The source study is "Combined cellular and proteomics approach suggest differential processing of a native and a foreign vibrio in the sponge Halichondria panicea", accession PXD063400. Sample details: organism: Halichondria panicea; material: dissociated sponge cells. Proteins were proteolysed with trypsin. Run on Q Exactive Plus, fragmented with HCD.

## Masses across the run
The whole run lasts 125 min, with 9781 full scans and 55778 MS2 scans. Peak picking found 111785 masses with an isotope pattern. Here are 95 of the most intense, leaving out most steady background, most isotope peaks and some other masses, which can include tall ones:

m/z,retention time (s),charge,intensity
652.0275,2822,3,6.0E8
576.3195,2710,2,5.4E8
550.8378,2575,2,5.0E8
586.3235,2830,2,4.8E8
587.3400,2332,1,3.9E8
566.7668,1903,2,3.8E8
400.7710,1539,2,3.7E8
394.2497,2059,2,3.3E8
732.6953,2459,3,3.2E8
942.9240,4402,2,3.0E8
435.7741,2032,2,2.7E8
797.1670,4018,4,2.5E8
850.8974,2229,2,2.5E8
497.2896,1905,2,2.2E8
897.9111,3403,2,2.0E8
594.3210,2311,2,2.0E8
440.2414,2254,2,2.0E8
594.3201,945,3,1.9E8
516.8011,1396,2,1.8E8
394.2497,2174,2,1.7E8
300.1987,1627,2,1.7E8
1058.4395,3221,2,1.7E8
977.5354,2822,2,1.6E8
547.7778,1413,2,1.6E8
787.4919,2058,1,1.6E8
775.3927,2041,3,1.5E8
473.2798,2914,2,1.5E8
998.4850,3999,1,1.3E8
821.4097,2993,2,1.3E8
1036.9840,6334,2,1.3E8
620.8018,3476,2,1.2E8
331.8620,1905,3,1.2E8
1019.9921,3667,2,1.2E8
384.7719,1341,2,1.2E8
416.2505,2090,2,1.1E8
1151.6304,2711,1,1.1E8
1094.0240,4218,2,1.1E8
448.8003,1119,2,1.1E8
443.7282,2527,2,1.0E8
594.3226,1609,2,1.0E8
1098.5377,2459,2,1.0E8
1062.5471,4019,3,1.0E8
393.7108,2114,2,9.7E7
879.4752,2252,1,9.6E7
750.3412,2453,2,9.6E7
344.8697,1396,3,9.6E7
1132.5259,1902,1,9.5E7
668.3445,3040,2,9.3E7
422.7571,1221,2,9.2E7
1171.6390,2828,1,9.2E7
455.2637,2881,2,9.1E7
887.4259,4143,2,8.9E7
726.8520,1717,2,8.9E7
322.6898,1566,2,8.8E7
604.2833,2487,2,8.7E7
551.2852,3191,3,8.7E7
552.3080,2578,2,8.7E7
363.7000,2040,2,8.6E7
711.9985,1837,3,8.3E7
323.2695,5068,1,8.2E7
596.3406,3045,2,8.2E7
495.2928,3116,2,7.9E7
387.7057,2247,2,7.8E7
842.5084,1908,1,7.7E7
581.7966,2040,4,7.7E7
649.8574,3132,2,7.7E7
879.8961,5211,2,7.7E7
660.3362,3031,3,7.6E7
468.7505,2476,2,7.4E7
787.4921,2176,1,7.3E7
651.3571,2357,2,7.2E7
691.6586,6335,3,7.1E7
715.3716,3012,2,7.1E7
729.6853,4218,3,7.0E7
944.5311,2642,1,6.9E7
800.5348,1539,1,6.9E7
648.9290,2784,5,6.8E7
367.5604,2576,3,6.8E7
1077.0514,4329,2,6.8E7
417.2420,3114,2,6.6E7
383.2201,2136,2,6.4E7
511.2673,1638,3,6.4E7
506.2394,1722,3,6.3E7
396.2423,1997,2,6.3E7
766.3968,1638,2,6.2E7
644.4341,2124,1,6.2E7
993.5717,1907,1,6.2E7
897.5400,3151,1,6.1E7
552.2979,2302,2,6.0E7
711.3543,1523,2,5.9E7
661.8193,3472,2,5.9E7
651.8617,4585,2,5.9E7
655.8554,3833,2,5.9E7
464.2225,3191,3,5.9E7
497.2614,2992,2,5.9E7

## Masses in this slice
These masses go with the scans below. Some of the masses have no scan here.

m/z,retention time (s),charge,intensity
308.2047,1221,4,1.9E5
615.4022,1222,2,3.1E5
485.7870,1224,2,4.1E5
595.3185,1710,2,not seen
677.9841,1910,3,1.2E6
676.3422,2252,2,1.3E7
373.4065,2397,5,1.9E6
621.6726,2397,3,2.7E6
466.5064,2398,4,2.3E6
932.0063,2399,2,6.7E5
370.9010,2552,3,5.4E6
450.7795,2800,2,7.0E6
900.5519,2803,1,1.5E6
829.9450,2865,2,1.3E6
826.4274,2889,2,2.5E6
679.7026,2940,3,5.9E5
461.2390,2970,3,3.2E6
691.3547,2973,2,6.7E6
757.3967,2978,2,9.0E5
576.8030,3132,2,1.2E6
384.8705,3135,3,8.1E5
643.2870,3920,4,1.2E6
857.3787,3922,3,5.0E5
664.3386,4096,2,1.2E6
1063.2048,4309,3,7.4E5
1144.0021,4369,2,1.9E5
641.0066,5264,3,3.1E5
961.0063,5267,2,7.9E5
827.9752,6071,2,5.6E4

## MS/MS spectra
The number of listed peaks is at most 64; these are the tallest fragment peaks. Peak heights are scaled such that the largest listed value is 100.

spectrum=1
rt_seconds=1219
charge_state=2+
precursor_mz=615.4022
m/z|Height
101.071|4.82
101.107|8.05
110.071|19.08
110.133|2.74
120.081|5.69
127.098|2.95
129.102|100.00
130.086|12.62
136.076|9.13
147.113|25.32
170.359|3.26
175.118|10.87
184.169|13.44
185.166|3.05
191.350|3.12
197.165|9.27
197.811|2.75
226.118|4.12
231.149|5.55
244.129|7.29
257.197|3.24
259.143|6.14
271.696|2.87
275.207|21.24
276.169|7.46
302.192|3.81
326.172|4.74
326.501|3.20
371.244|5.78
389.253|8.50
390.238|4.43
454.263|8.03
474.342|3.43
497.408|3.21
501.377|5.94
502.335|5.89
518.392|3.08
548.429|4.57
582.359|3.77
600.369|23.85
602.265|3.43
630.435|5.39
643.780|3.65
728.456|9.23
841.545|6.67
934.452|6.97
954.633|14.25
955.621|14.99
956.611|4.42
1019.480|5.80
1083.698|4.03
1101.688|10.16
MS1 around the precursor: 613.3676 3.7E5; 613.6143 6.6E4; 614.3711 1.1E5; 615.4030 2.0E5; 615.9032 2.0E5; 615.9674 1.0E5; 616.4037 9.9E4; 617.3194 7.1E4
Candidate sequences:
  KFIIKPIDKK (near certain, 99%)
Peak annotations: 101.107 a1 | 120.081 F immonium | 129.102 y1-18 | 130.086 y1-17 | 147.113 y1 | 257.197 y2-18 | 259.143 b2-17 | 275.207 y2 | 276.169 b2 | 326.172 int(PID) | 371.244 b3-18 | 389.253 b3 | 390.238 y3 | 454.263 int(KPID) | 474.342 a4 | 502.335 b4 | 582.359 y5-18 | 600.369 y5 | 630.435 b5 | 728.456 y6 | 841.545 y7 | 954.633 y8 | 1083.698 b9 | 1101.688 y9

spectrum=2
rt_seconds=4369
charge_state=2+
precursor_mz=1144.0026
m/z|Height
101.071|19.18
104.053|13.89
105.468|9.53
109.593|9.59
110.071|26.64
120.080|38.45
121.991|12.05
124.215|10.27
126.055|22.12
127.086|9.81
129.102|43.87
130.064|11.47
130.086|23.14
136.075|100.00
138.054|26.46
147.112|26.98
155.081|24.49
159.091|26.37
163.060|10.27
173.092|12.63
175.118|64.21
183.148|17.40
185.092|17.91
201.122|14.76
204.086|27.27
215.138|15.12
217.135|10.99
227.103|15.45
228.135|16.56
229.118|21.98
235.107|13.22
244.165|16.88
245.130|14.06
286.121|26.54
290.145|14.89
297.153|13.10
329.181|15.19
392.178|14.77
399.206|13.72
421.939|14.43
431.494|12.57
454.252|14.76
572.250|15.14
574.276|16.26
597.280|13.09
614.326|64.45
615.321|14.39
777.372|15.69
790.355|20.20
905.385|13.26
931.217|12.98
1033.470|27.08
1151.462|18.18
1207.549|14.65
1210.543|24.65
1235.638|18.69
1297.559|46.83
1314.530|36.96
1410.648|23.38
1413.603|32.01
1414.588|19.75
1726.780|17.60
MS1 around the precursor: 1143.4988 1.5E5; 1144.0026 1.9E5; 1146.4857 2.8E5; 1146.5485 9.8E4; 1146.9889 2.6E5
Candidate sequences:
  GPMLMQDVVYMDEMAHFDR as its M+2 isotope (near certain, 98%)
Peak annotations: 101.071 Q immonium | 104.053 M immonium | 110.071 H immonium | 120.080 F immonium | 127.086 a2 | 136.075 Y immonium | 155.081 b2 | 175.118 y1 | 286.121 b3 | 290.145 y2 | 399.206 b4 | 574.276 y4 | 905.385 y7 | 1151.462 y9 | 1314.530 y10 | 1413.603 y11

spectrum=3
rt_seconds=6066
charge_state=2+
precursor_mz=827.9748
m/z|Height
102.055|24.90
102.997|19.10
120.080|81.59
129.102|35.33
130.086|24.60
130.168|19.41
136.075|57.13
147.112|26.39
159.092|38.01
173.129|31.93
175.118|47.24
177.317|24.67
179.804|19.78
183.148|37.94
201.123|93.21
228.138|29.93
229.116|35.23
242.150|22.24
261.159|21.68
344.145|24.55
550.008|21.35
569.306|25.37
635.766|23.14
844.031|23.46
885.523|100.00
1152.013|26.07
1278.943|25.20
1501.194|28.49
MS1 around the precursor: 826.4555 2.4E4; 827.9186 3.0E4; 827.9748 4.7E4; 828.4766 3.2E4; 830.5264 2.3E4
Candidate sequences: unassigned

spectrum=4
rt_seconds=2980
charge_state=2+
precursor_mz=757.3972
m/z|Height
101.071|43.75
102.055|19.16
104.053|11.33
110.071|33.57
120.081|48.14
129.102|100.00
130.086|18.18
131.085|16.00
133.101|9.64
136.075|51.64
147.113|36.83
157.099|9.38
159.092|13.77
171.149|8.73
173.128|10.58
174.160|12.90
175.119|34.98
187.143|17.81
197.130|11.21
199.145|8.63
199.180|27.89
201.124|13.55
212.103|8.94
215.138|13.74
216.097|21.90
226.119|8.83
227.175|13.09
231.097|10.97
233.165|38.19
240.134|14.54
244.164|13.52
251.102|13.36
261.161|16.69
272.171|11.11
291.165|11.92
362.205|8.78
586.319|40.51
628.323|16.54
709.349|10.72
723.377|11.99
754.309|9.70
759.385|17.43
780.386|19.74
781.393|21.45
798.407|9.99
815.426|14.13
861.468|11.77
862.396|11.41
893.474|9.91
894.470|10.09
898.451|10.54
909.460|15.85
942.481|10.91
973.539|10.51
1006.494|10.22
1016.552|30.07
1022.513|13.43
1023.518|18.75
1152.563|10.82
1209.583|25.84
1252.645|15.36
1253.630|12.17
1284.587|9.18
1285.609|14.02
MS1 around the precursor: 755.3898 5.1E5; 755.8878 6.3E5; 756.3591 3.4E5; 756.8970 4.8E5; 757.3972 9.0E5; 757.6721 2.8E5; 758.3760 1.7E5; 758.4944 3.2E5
Candidate sequences:
  FITEIWHPNIDK as its M+1 isotope (near certain, 99%)
Peak annotations: 102.055 E immonium | 110.071 H immonium | 120.081 F immonium | 129.102 y1-18 | 130.086 y1-17 | 147.113 y1 | 159.092 W immonium | 233.165 a2 | 261.161 b2 | 362.205 b3 | 586.319 y5 | 723.377 y6 | 909.460 y7 | 1252.645 y10

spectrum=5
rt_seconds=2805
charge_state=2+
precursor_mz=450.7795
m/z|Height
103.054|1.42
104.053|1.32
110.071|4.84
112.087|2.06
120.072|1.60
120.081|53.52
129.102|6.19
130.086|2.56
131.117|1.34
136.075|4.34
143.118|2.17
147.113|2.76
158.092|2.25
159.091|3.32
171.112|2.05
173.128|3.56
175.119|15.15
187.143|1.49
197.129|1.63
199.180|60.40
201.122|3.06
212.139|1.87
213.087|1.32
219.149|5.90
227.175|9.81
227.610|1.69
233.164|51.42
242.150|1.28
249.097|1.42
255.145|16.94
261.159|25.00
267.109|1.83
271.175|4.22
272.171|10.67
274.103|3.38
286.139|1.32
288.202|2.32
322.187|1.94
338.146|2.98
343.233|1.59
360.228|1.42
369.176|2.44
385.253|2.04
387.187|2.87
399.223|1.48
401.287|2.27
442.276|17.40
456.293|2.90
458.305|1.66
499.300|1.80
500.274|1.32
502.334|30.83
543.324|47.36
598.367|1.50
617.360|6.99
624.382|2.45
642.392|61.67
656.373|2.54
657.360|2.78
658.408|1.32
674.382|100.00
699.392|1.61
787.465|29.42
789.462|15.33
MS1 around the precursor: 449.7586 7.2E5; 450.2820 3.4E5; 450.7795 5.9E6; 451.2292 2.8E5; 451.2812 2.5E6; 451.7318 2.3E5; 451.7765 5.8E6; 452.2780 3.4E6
Candidate sequences:
  AVLDTLLR (very likely, 85%)
Peak annotations: 112.087 R-17 immonium | 143.118 a2 | 158.092 y1-17 | 171.112 b2 | 175.119 y1 | 271.175 y2-17 | 288.202 y2 | 399.223 b4 | 401.287 y3 | 500.274 b5 | 502.334 y4 | 617.360 y5

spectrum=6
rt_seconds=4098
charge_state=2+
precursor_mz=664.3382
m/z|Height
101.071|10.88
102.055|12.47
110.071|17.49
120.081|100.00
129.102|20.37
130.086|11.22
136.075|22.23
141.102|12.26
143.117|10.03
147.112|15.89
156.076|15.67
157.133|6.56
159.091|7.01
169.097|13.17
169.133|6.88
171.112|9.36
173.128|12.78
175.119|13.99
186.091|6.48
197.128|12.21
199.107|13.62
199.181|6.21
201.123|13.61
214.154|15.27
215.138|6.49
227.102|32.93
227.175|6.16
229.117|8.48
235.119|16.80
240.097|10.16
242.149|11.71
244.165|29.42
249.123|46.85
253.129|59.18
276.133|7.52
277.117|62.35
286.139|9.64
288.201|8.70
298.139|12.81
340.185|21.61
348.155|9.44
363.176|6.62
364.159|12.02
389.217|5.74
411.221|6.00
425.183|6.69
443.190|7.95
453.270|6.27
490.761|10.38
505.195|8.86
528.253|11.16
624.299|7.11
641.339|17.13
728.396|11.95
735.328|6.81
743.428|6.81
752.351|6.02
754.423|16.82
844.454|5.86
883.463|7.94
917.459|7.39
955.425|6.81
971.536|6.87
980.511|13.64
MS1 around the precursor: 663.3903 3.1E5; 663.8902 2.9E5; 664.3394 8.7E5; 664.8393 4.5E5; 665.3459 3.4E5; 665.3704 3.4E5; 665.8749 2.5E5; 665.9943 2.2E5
Candidate sequences:
  FEAPEILFQPH (near certain, 99%)
Peak annotations: 101.071 Q immonium | 102.055 E immonium | 110.071 H immonium | 120.081 F immonium | 141.102 int(AP-28) | 156.076 y1 | 169.097 int(AP) | 199.107 int(PE-28) | 199.181 int(IL-28) | 227.102 int(PE) | 227.175 int(IL) | 235.119 y2-18 | 249.123 a2 | 253.129 y2 | 276.133 int(FQ) | 277.117 b2 | 298.139 int(EAP) | 340.185 int(PEI) | 348.155 b3 | 363.176 y3-18 | 364.159 y3-17 | 389.217 int(LFQ) | 411.221 int(APEI) | 453.270 int(PEIL) | 490.761 y8^2 | 528.253 y4 | 641.339 y5 | 728.396 int(PEILFQ) | 754.423 y6 | 883.463 y7 | 980.511 y8

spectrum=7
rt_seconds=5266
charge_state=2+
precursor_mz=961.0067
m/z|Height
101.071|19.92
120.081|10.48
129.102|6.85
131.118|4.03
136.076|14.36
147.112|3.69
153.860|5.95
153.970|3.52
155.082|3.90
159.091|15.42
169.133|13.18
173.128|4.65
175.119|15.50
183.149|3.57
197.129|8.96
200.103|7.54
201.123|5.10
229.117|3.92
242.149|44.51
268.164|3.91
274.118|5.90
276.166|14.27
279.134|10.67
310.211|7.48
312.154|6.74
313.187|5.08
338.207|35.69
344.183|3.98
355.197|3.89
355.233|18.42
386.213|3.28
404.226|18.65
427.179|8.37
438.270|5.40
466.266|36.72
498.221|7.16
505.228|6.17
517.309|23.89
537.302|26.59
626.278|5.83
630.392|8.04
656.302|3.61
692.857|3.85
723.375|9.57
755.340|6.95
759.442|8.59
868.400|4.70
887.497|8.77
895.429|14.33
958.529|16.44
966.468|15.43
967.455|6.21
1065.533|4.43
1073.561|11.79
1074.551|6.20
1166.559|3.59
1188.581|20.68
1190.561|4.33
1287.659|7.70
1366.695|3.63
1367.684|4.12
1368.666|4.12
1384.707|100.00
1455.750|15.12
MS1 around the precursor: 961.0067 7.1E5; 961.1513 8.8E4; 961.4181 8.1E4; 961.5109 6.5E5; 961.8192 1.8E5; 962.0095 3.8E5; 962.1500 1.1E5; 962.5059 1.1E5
Candidate sequences:
  (-17.03)-QLLQAPVDDAQEILQTR (near certain, 99%)
Peak annotations: 101.071 Q immonium | 175.119 y1 | 197.129 a2 | 200.103 int(QA) | 242.149 int(LQ) | 268.164 int(APV) | 276.166 y2 | 310.211 a3 | 312.154 int(PVD) | 313.187 int(LQA) | 338.207 b3 | 355.233 int(LLQ) | 386.213 y3-18 | 404.226 y3 | 427.179 int(PVDD) | 438.270 a4 | 466.266 b4 | 498.221 int(PVDDA) | 517.309 y4 | 537.302 b5 | 626.278 int(PVDDAQ) | 630.392 y5 | 692.857 y12^2 | 759.442 y6 | 887.497 y7 | 958.529 y8 | 1073.561 y9 | 1188.581 y10 | 1287.659 y11 | 1366.695 y12-18 | 1367.684 y12-17 | 1384.707 y12 | 1455.750 y13

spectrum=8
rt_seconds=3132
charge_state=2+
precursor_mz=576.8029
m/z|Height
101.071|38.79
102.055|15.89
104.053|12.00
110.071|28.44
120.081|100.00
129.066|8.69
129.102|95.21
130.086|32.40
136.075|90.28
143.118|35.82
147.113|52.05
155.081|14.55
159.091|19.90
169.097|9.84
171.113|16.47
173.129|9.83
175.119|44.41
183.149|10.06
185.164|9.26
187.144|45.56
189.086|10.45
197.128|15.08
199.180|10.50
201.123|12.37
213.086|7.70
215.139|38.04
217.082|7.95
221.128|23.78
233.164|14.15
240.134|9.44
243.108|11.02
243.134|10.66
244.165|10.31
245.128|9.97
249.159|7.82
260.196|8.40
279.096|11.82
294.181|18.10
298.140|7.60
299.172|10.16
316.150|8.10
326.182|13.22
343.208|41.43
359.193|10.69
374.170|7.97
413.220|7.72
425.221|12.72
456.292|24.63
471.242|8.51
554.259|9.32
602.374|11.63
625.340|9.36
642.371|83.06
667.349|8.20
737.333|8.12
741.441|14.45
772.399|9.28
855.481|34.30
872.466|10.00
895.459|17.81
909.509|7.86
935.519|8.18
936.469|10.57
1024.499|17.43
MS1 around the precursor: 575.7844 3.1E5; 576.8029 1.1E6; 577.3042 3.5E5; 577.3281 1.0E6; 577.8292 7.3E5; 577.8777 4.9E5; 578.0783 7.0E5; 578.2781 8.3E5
Candidate sequences:
  KEDLLEMFK (near certain, 99%)
Peak annotations: 102.055 E immonium | 104.053 M immonium | 120.081 F immonium | 129.102 y1-18 | 130.086 y1-17 | 147.113 y1 | 240.134 b2-18 | 294.181 y2 | 425.221 y3 | 471.242 int(EDLL) | 554.259 y4 | 667.349 y5 | 895.459 y7 | 1024.499 y8

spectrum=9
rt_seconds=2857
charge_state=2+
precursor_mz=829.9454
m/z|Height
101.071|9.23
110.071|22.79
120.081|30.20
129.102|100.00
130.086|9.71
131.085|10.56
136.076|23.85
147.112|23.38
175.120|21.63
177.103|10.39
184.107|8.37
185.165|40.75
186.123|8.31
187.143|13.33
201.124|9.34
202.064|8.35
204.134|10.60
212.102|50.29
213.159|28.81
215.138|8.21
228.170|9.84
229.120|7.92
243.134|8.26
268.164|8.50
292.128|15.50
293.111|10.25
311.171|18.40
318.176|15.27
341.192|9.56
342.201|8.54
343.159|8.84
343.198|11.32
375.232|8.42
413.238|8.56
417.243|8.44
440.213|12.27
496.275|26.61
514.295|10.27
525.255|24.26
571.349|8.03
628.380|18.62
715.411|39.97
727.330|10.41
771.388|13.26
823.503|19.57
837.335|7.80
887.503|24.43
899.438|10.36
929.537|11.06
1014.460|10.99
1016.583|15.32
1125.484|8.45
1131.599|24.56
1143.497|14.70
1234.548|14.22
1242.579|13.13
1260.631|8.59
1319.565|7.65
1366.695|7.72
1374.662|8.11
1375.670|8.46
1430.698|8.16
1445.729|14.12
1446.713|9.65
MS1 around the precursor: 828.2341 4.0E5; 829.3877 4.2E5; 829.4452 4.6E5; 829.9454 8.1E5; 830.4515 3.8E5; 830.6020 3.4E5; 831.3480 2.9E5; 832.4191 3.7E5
Candidate sequences:
  VKDTDEVPMILVGNK as its M+1 isotope (toss-up, 40%)
  VKDTEDVPMILVGNK as its M+1 isotope (long shot, 25%)
Peak annotations for the first candidate: 129.102 y1-18 | 130.086 y1-17 | 147.112 y1 | 228.170 b2 | 318.176 y3 | 343.198 b3 | 417.243 y4 | 771.388 y14-17^2 | 1430.698 y13

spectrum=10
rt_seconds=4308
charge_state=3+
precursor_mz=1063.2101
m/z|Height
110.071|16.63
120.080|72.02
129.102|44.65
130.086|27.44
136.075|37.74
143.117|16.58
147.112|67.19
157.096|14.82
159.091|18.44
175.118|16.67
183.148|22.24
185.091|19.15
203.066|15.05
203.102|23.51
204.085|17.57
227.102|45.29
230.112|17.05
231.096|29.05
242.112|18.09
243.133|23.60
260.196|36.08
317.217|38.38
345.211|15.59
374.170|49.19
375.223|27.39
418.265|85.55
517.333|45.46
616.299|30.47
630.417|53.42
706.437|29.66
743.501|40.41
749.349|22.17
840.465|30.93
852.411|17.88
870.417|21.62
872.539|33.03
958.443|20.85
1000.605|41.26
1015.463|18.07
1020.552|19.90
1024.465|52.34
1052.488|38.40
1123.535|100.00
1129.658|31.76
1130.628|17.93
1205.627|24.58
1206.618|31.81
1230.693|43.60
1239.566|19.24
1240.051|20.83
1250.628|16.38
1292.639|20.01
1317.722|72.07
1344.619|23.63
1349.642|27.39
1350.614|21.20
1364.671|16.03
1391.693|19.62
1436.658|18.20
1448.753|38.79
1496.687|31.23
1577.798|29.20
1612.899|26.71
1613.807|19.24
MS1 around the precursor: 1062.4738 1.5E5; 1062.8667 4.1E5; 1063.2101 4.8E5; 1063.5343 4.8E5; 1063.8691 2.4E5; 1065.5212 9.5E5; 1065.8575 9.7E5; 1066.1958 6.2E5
Candidate sequences:
  SKNFAAIHAEAPEFVEMSVEQEILVTGIK (very likely, 90%)
Peak annotations: 110.071 H immonium | 120.080 F immonium | 129.102 y1-18 | 130.086 y1-17 | 147.112 y1 | 260.196 y2 | 317.217 y3 | 374.170 int(PEF) | 418.265 y4 | 517.333 y5 | 630.417 y6 | 743.501 y7 | 872.539 y8 | 1000.605 y9 | 1123.535 b11-17 | 1129.658 y10 | 1349.642 b13-17

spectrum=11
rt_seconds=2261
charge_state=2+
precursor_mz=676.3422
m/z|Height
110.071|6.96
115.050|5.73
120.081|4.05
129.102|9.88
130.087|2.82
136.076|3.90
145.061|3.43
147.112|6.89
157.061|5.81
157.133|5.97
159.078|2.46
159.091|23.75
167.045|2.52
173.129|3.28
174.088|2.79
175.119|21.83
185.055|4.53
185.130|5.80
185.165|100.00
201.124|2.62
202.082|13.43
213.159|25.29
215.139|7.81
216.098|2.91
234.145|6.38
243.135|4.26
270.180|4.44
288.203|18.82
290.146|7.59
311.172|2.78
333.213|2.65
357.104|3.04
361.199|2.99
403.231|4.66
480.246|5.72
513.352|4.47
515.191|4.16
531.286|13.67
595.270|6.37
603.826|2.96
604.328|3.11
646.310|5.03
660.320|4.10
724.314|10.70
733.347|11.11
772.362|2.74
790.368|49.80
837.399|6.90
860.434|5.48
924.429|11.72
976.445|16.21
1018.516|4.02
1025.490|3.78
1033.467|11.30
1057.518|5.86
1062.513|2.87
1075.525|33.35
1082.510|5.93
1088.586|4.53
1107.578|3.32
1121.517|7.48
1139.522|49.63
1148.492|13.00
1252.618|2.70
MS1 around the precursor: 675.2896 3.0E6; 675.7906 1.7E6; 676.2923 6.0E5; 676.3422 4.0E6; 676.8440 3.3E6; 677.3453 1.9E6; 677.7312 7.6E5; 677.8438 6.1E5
Candidate sequences:
  NTKM(+15.99)EISELNR as its M+1 isotope (toss-up, 55%)
Peak annotations: 175.119 y1 | 216.098 b2 | 531.286 y4 | 733.347 b6 | 860.434 y7 | 1062.513 b9

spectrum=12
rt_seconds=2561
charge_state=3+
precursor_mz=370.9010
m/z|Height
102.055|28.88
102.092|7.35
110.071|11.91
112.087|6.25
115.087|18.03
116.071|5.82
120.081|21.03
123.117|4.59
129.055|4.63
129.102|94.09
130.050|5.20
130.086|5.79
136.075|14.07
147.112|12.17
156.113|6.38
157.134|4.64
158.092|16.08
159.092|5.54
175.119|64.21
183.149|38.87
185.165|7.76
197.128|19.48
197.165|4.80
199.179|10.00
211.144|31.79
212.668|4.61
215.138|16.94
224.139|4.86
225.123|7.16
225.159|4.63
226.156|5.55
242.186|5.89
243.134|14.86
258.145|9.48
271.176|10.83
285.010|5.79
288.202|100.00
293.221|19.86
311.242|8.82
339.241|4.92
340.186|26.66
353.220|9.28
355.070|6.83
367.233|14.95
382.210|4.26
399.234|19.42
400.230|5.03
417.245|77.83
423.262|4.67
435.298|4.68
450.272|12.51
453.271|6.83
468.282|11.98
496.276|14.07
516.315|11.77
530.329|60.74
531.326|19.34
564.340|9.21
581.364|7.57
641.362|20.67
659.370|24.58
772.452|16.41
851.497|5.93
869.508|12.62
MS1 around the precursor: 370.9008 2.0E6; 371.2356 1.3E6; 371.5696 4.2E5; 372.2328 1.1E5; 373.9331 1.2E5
Candidate sequences:
  KLPELIELR (toss-up, 40%)
  KLPELILER (long shot, 35%)
Peak annotations for the first candidate: 102.055 E immonium | 112.087 R-17 immonium | 158.092 y1-17 | 175.119 y1 | 183.149 int(LP-28) | 211.144 int(LP) | 215.138 int(EL-28) | 225.123 int(EL-18) | 225.159 b2-17 | 242.186 b2 | 243.134 int(EL) | 271.176 y2-17 | 288.202 y2 | 311.242 a3 | 339.241 b3 | 340.186 int(LPE) | 399.234 y3-18 | 417.245 y3 | 450.272 b4-18 | 453.271 int(LPEL) | 468.282 b4 | 530.329 y4 | 564.340 b5-17 | 581.364 b5 | 772.452 y6 | 851.497 y7-18 | 869.508 y7

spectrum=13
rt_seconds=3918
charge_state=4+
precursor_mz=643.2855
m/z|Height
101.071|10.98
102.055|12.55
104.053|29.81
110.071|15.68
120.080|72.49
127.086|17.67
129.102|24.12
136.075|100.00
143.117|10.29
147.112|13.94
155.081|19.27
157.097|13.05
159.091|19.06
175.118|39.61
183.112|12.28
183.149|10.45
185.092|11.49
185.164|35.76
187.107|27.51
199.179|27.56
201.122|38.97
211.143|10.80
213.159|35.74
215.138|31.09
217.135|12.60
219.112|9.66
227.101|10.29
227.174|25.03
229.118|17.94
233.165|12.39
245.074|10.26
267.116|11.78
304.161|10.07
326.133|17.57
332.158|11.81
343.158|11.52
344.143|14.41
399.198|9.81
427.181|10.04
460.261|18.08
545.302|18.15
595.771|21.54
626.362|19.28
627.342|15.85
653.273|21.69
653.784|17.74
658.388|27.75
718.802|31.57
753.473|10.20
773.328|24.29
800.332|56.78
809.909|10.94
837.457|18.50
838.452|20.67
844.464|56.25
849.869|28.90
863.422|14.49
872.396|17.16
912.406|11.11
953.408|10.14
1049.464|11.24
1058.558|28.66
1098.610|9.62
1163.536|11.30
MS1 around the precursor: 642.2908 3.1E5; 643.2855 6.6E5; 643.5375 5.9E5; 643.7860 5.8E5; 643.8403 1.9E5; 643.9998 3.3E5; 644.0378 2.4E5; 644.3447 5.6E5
Candidate sequences:
  GPMLMQDVVYMDEMAHFDRER (near certain, 99%)
Peak annotations: 101.071 Q immonium | 102.055 E immonium | 104.053 M immonium | 110.071 H immonium | 120.080 F immonium | 127.086 a2 | 136.075 Y immonium | 155.081 b2 | 175.118 y1 | 304.161 y2 | 343.158 int(QDV) | 399.198 b4 | 460.261 y3 | 595.771 y9^2 | 718.802 y11^2 | 773.328 b7 | 800.332 y12^2 | 849.869 y13^2 | 872.396 b8

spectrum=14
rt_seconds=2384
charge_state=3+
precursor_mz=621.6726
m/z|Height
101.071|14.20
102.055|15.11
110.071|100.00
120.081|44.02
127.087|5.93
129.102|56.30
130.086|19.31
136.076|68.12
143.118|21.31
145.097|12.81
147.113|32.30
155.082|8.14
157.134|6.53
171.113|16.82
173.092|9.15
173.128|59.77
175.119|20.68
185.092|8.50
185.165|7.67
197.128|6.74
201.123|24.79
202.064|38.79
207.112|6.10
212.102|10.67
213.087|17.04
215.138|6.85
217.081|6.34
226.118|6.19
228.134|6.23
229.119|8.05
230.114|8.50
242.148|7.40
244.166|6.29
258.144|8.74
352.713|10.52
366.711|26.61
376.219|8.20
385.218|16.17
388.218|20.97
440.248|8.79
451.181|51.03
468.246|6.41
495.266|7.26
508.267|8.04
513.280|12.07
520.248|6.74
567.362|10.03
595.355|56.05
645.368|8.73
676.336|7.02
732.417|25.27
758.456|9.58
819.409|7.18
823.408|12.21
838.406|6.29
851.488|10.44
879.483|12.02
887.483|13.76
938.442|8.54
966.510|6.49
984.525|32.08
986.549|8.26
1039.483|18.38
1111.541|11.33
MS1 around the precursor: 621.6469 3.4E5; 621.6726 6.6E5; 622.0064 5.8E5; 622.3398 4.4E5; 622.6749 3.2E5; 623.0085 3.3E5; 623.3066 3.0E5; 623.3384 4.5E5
Candidate sequences:
  IRDPIHFPNFIHTQK (near certain, 99%)
Peak annotations: 101.071 Q immonium | 110.071 H immonium | 120.081 F immonium | 127.087 b2-17^2 | 129.102 y1-18 | 130.086 y1-17 | 147.113 y1 | 258.144 y2-17 | 366.711 b6^2 | 376.219 y3 | 385.218 b3 | 440.248 b7^2 | 495.266 y4-18 | 513.280 y4 | 567.362 a5 | 595.355 b5 | 732.417 b6 | 851.488 a7 | 879.483 b7 | 966.510 y8-18 | 984.525 y8

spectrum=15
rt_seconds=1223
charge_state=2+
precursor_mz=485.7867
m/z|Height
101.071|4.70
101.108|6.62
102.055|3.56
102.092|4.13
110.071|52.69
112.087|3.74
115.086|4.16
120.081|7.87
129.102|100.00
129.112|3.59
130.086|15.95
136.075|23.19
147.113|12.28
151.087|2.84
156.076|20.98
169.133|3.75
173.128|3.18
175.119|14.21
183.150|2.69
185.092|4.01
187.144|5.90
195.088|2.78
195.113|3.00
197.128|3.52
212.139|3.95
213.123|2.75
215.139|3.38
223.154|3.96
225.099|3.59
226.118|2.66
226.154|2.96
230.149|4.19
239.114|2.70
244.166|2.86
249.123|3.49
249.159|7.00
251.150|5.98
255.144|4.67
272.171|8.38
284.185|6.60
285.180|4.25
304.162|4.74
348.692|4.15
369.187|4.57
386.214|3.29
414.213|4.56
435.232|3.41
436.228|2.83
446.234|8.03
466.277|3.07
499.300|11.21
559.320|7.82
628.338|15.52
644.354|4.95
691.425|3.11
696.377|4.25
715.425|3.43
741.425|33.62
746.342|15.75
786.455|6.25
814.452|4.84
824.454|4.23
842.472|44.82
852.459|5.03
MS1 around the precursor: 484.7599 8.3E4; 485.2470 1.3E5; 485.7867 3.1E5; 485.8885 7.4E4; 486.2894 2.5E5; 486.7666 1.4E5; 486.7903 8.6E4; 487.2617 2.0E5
Candidate sequences:
  KTLEINPR (near certain, 99%)
Peak annotations: 101.108 a1 | 102.055 E immonium | 112.087 R-17 immonium | 129.112 R immonium | 175.119 y1 | 212.139 b2-18 | 213.123 b2-17 | 230.149 b2 | 255.144 y2-17 | 272.171 y2 | 369.187 y3-17 | 386.214 y3 | 499.300 y4 | 628.338 y5 | 741.425 y6 | 824.454 y7-18 | 842.472 y7

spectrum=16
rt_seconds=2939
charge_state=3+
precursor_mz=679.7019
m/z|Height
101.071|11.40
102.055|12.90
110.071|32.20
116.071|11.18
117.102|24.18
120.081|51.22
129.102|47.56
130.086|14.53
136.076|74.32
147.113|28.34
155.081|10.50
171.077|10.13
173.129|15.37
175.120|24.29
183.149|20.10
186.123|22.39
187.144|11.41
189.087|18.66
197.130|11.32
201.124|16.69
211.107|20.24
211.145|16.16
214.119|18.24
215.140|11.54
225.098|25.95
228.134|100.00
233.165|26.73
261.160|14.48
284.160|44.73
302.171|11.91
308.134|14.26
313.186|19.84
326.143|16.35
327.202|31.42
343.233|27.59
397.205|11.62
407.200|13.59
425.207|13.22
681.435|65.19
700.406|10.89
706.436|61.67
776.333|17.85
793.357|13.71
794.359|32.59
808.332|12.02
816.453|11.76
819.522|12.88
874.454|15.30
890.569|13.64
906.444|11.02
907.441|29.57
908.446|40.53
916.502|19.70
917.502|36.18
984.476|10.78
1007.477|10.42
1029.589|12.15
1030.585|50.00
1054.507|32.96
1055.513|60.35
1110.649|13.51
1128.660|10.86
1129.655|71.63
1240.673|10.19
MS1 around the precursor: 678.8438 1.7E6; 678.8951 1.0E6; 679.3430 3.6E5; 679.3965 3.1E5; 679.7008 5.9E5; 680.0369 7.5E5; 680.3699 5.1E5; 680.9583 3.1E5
Candidate sequences:
  SHTVPIYEGYALPHAILR (near certain, 99%)
Peak annotations: 102.055 E immonium | 110.071 H immonium | 136.076 Y immonium | 175.120 y1 | 225.098 b2 | 308.134 b3-18 | 326.143 b3 | 407.200 b4-18 | 425.207 b4 | 706.436 y6 | 819.522 y7 | 890.569 y8 | 984.476 b9 | 1110.649 y10

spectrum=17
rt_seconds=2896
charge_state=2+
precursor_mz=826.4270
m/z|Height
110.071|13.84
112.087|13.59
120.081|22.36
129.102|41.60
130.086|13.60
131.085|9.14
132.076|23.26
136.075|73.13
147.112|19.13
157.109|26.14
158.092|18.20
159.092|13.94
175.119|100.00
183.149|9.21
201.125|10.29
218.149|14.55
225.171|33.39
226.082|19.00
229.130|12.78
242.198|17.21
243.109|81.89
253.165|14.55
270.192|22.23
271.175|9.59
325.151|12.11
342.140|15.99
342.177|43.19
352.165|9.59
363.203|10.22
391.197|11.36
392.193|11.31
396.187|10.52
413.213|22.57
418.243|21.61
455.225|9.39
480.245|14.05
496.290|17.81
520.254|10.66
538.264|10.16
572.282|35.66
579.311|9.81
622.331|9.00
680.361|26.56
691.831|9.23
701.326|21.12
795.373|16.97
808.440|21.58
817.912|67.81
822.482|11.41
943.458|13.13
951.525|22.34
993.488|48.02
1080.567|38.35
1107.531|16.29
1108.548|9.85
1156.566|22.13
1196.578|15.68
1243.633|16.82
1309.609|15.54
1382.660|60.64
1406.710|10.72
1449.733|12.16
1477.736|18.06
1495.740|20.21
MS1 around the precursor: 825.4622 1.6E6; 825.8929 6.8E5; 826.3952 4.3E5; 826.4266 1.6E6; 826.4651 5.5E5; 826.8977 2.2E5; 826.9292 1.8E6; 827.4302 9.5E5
Candidate sequences:
  NQVAMNAKN(+0.98)TVFDAK (toss-up, 55%)
  NQVAMNAKNTVFDAK as its M+1 isotope (long shot, 25%)
  NQVAMN(+0.98)AKNTVFDAK (long shot, 5%)
Peak annotations for the first candidate: 120.081 F immonium | 129.102 y1-18 | 130.086 y1-17 | 147.112 y1 | 201.125 y2-17 | 218.149 y2 | 226.082 b2-17 | 243.109 b2 | 325.151 b3-17 | 342.177 b3 | 396.187 b4-17 | 413.213 b4 | 480.245 y4 | 579.311 y5 | 680.361 y6 | 1108.548 y10

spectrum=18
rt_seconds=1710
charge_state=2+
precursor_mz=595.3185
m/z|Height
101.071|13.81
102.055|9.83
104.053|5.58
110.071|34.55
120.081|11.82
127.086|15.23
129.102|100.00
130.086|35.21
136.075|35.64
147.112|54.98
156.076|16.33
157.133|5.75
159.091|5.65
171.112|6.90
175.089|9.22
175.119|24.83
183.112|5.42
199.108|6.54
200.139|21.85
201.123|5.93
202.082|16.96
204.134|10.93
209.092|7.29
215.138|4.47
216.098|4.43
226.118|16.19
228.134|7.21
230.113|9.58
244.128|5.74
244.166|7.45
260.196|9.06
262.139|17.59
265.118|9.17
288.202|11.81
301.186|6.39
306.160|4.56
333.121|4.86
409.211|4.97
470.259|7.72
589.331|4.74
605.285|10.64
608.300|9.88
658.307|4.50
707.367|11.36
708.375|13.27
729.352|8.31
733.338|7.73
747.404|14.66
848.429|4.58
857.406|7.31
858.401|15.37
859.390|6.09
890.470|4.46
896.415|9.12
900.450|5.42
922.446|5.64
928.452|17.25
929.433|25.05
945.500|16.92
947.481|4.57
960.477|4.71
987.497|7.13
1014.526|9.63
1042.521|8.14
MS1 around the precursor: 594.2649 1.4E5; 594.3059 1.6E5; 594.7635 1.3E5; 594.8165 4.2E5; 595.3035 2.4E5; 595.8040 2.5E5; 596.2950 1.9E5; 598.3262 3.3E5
Candidate sequences:
  QTEQSQRAIK as its M+1 isotope (long shot, 30%)
  DEAREKEALK as its M+1 isotope (long shot, 20%)
Peak annotations for the first candidate: 101.071 a1 | 102.055 E immonium | 129.102 y1-18 | 130.086 y1-17 | 147.112 y1 | 230.113 b2 | 260.196 y2 | 858.401 b7 | 929.433 b8 | 1014.526 a9 | 1042.521 b9

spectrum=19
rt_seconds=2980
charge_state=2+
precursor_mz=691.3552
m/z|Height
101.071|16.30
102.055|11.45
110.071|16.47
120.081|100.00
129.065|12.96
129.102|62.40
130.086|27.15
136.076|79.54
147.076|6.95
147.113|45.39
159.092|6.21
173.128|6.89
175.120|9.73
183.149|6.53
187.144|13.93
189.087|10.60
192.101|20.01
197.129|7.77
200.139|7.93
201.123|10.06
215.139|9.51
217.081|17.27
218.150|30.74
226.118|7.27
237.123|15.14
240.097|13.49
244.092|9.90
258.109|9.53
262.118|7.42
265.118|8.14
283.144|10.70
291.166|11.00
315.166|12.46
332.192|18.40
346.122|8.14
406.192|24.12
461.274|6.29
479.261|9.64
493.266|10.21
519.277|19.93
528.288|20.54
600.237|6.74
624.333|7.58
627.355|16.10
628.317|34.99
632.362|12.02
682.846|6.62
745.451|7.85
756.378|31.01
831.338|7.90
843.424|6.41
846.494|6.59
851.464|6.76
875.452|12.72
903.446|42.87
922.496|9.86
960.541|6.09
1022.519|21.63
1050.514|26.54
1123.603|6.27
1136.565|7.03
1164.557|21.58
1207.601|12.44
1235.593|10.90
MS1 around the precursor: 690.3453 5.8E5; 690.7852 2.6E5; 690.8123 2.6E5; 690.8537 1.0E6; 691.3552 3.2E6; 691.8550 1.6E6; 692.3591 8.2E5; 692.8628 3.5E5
Candidate sequences:
  RLWGENFFNAK (near certain, 99%)
Peak annotations: 102.055 E immonium | 120.081 F immonium | 129.102 y1-18 | 130.086 y1-17 | 147.113 y1 | 159.092 W immonium | 200.139 y2-18 | 201.123 y2-17 | 218.150 y2 | 315.166 y3-17 | 332.192 y3 | 479.261 y4 | 682.846 precursor-17^2 | 756.378 b6 | 875.452 a7 | 903.446 b7 | 1022.519 a8 | 1050.514 b8 | 1136.565 a9 | 1164.557 b9 | 1207.601 a10 | 1235.593 b10

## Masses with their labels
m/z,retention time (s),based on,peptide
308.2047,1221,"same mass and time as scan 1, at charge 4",KFIIKPIDKK
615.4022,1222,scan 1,KFIIKPIDKK
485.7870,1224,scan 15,KTLEINPR
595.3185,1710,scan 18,QTEQSQRAIK as its M+1 isotope (only a guess)
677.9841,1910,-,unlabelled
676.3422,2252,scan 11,NTKM(+15.99)EISELNR as its M+1 isotope (uncertain)
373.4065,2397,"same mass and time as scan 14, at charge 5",IRDPIHFPNFIHTQK
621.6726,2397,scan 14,IRDPIHFPNFIHTQK
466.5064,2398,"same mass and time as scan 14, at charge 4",IRDPIHFPNFIHTQK
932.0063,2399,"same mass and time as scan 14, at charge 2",IRDPIHFPNFIHTQK
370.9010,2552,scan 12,KLPELIELR (only a guess)
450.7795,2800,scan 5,AVLDTLLR
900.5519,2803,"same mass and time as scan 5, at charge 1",AVLDTLLR
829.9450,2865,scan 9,VKDTDEVPMILVGNK as its M+1 isotope (only a guess)
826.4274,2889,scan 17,NQVAMNAKN(+0.98)TVFDAK (uncertain)
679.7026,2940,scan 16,SHTVPIYEGYALPHAILR
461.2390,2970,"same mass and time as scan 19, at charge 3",RLWGENFFNAK
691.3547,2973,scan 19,RLWGENFFNAK
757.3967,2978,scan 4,FITEIWHPNIDK as its M+1 isotope
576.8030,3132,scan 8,KEDLLEMFK
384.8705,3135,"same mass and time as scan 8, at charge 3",KEDLLEMFK
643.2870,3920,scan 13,GPMLMQDVVYMDEMAHFDRER
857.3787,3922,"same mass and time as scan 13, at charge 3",GPMLMQDVVYMDEMAHFDRER
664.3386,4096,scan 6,FEAPEILFQPH
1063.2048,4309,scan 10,SKNFAAIHAEAPEFVEMSVEQEILVTGIK
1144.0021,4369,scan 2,GPMLMQDVVYMDEMAHFDR as its M+2 isotope
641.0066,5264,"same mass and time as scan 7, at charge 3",(-17.03)-QLLQAPVDDAQEILQTR
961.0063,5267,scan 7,(-17.03)-QLLQAPVDDAQEILQTR
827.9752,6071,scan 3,unlabelled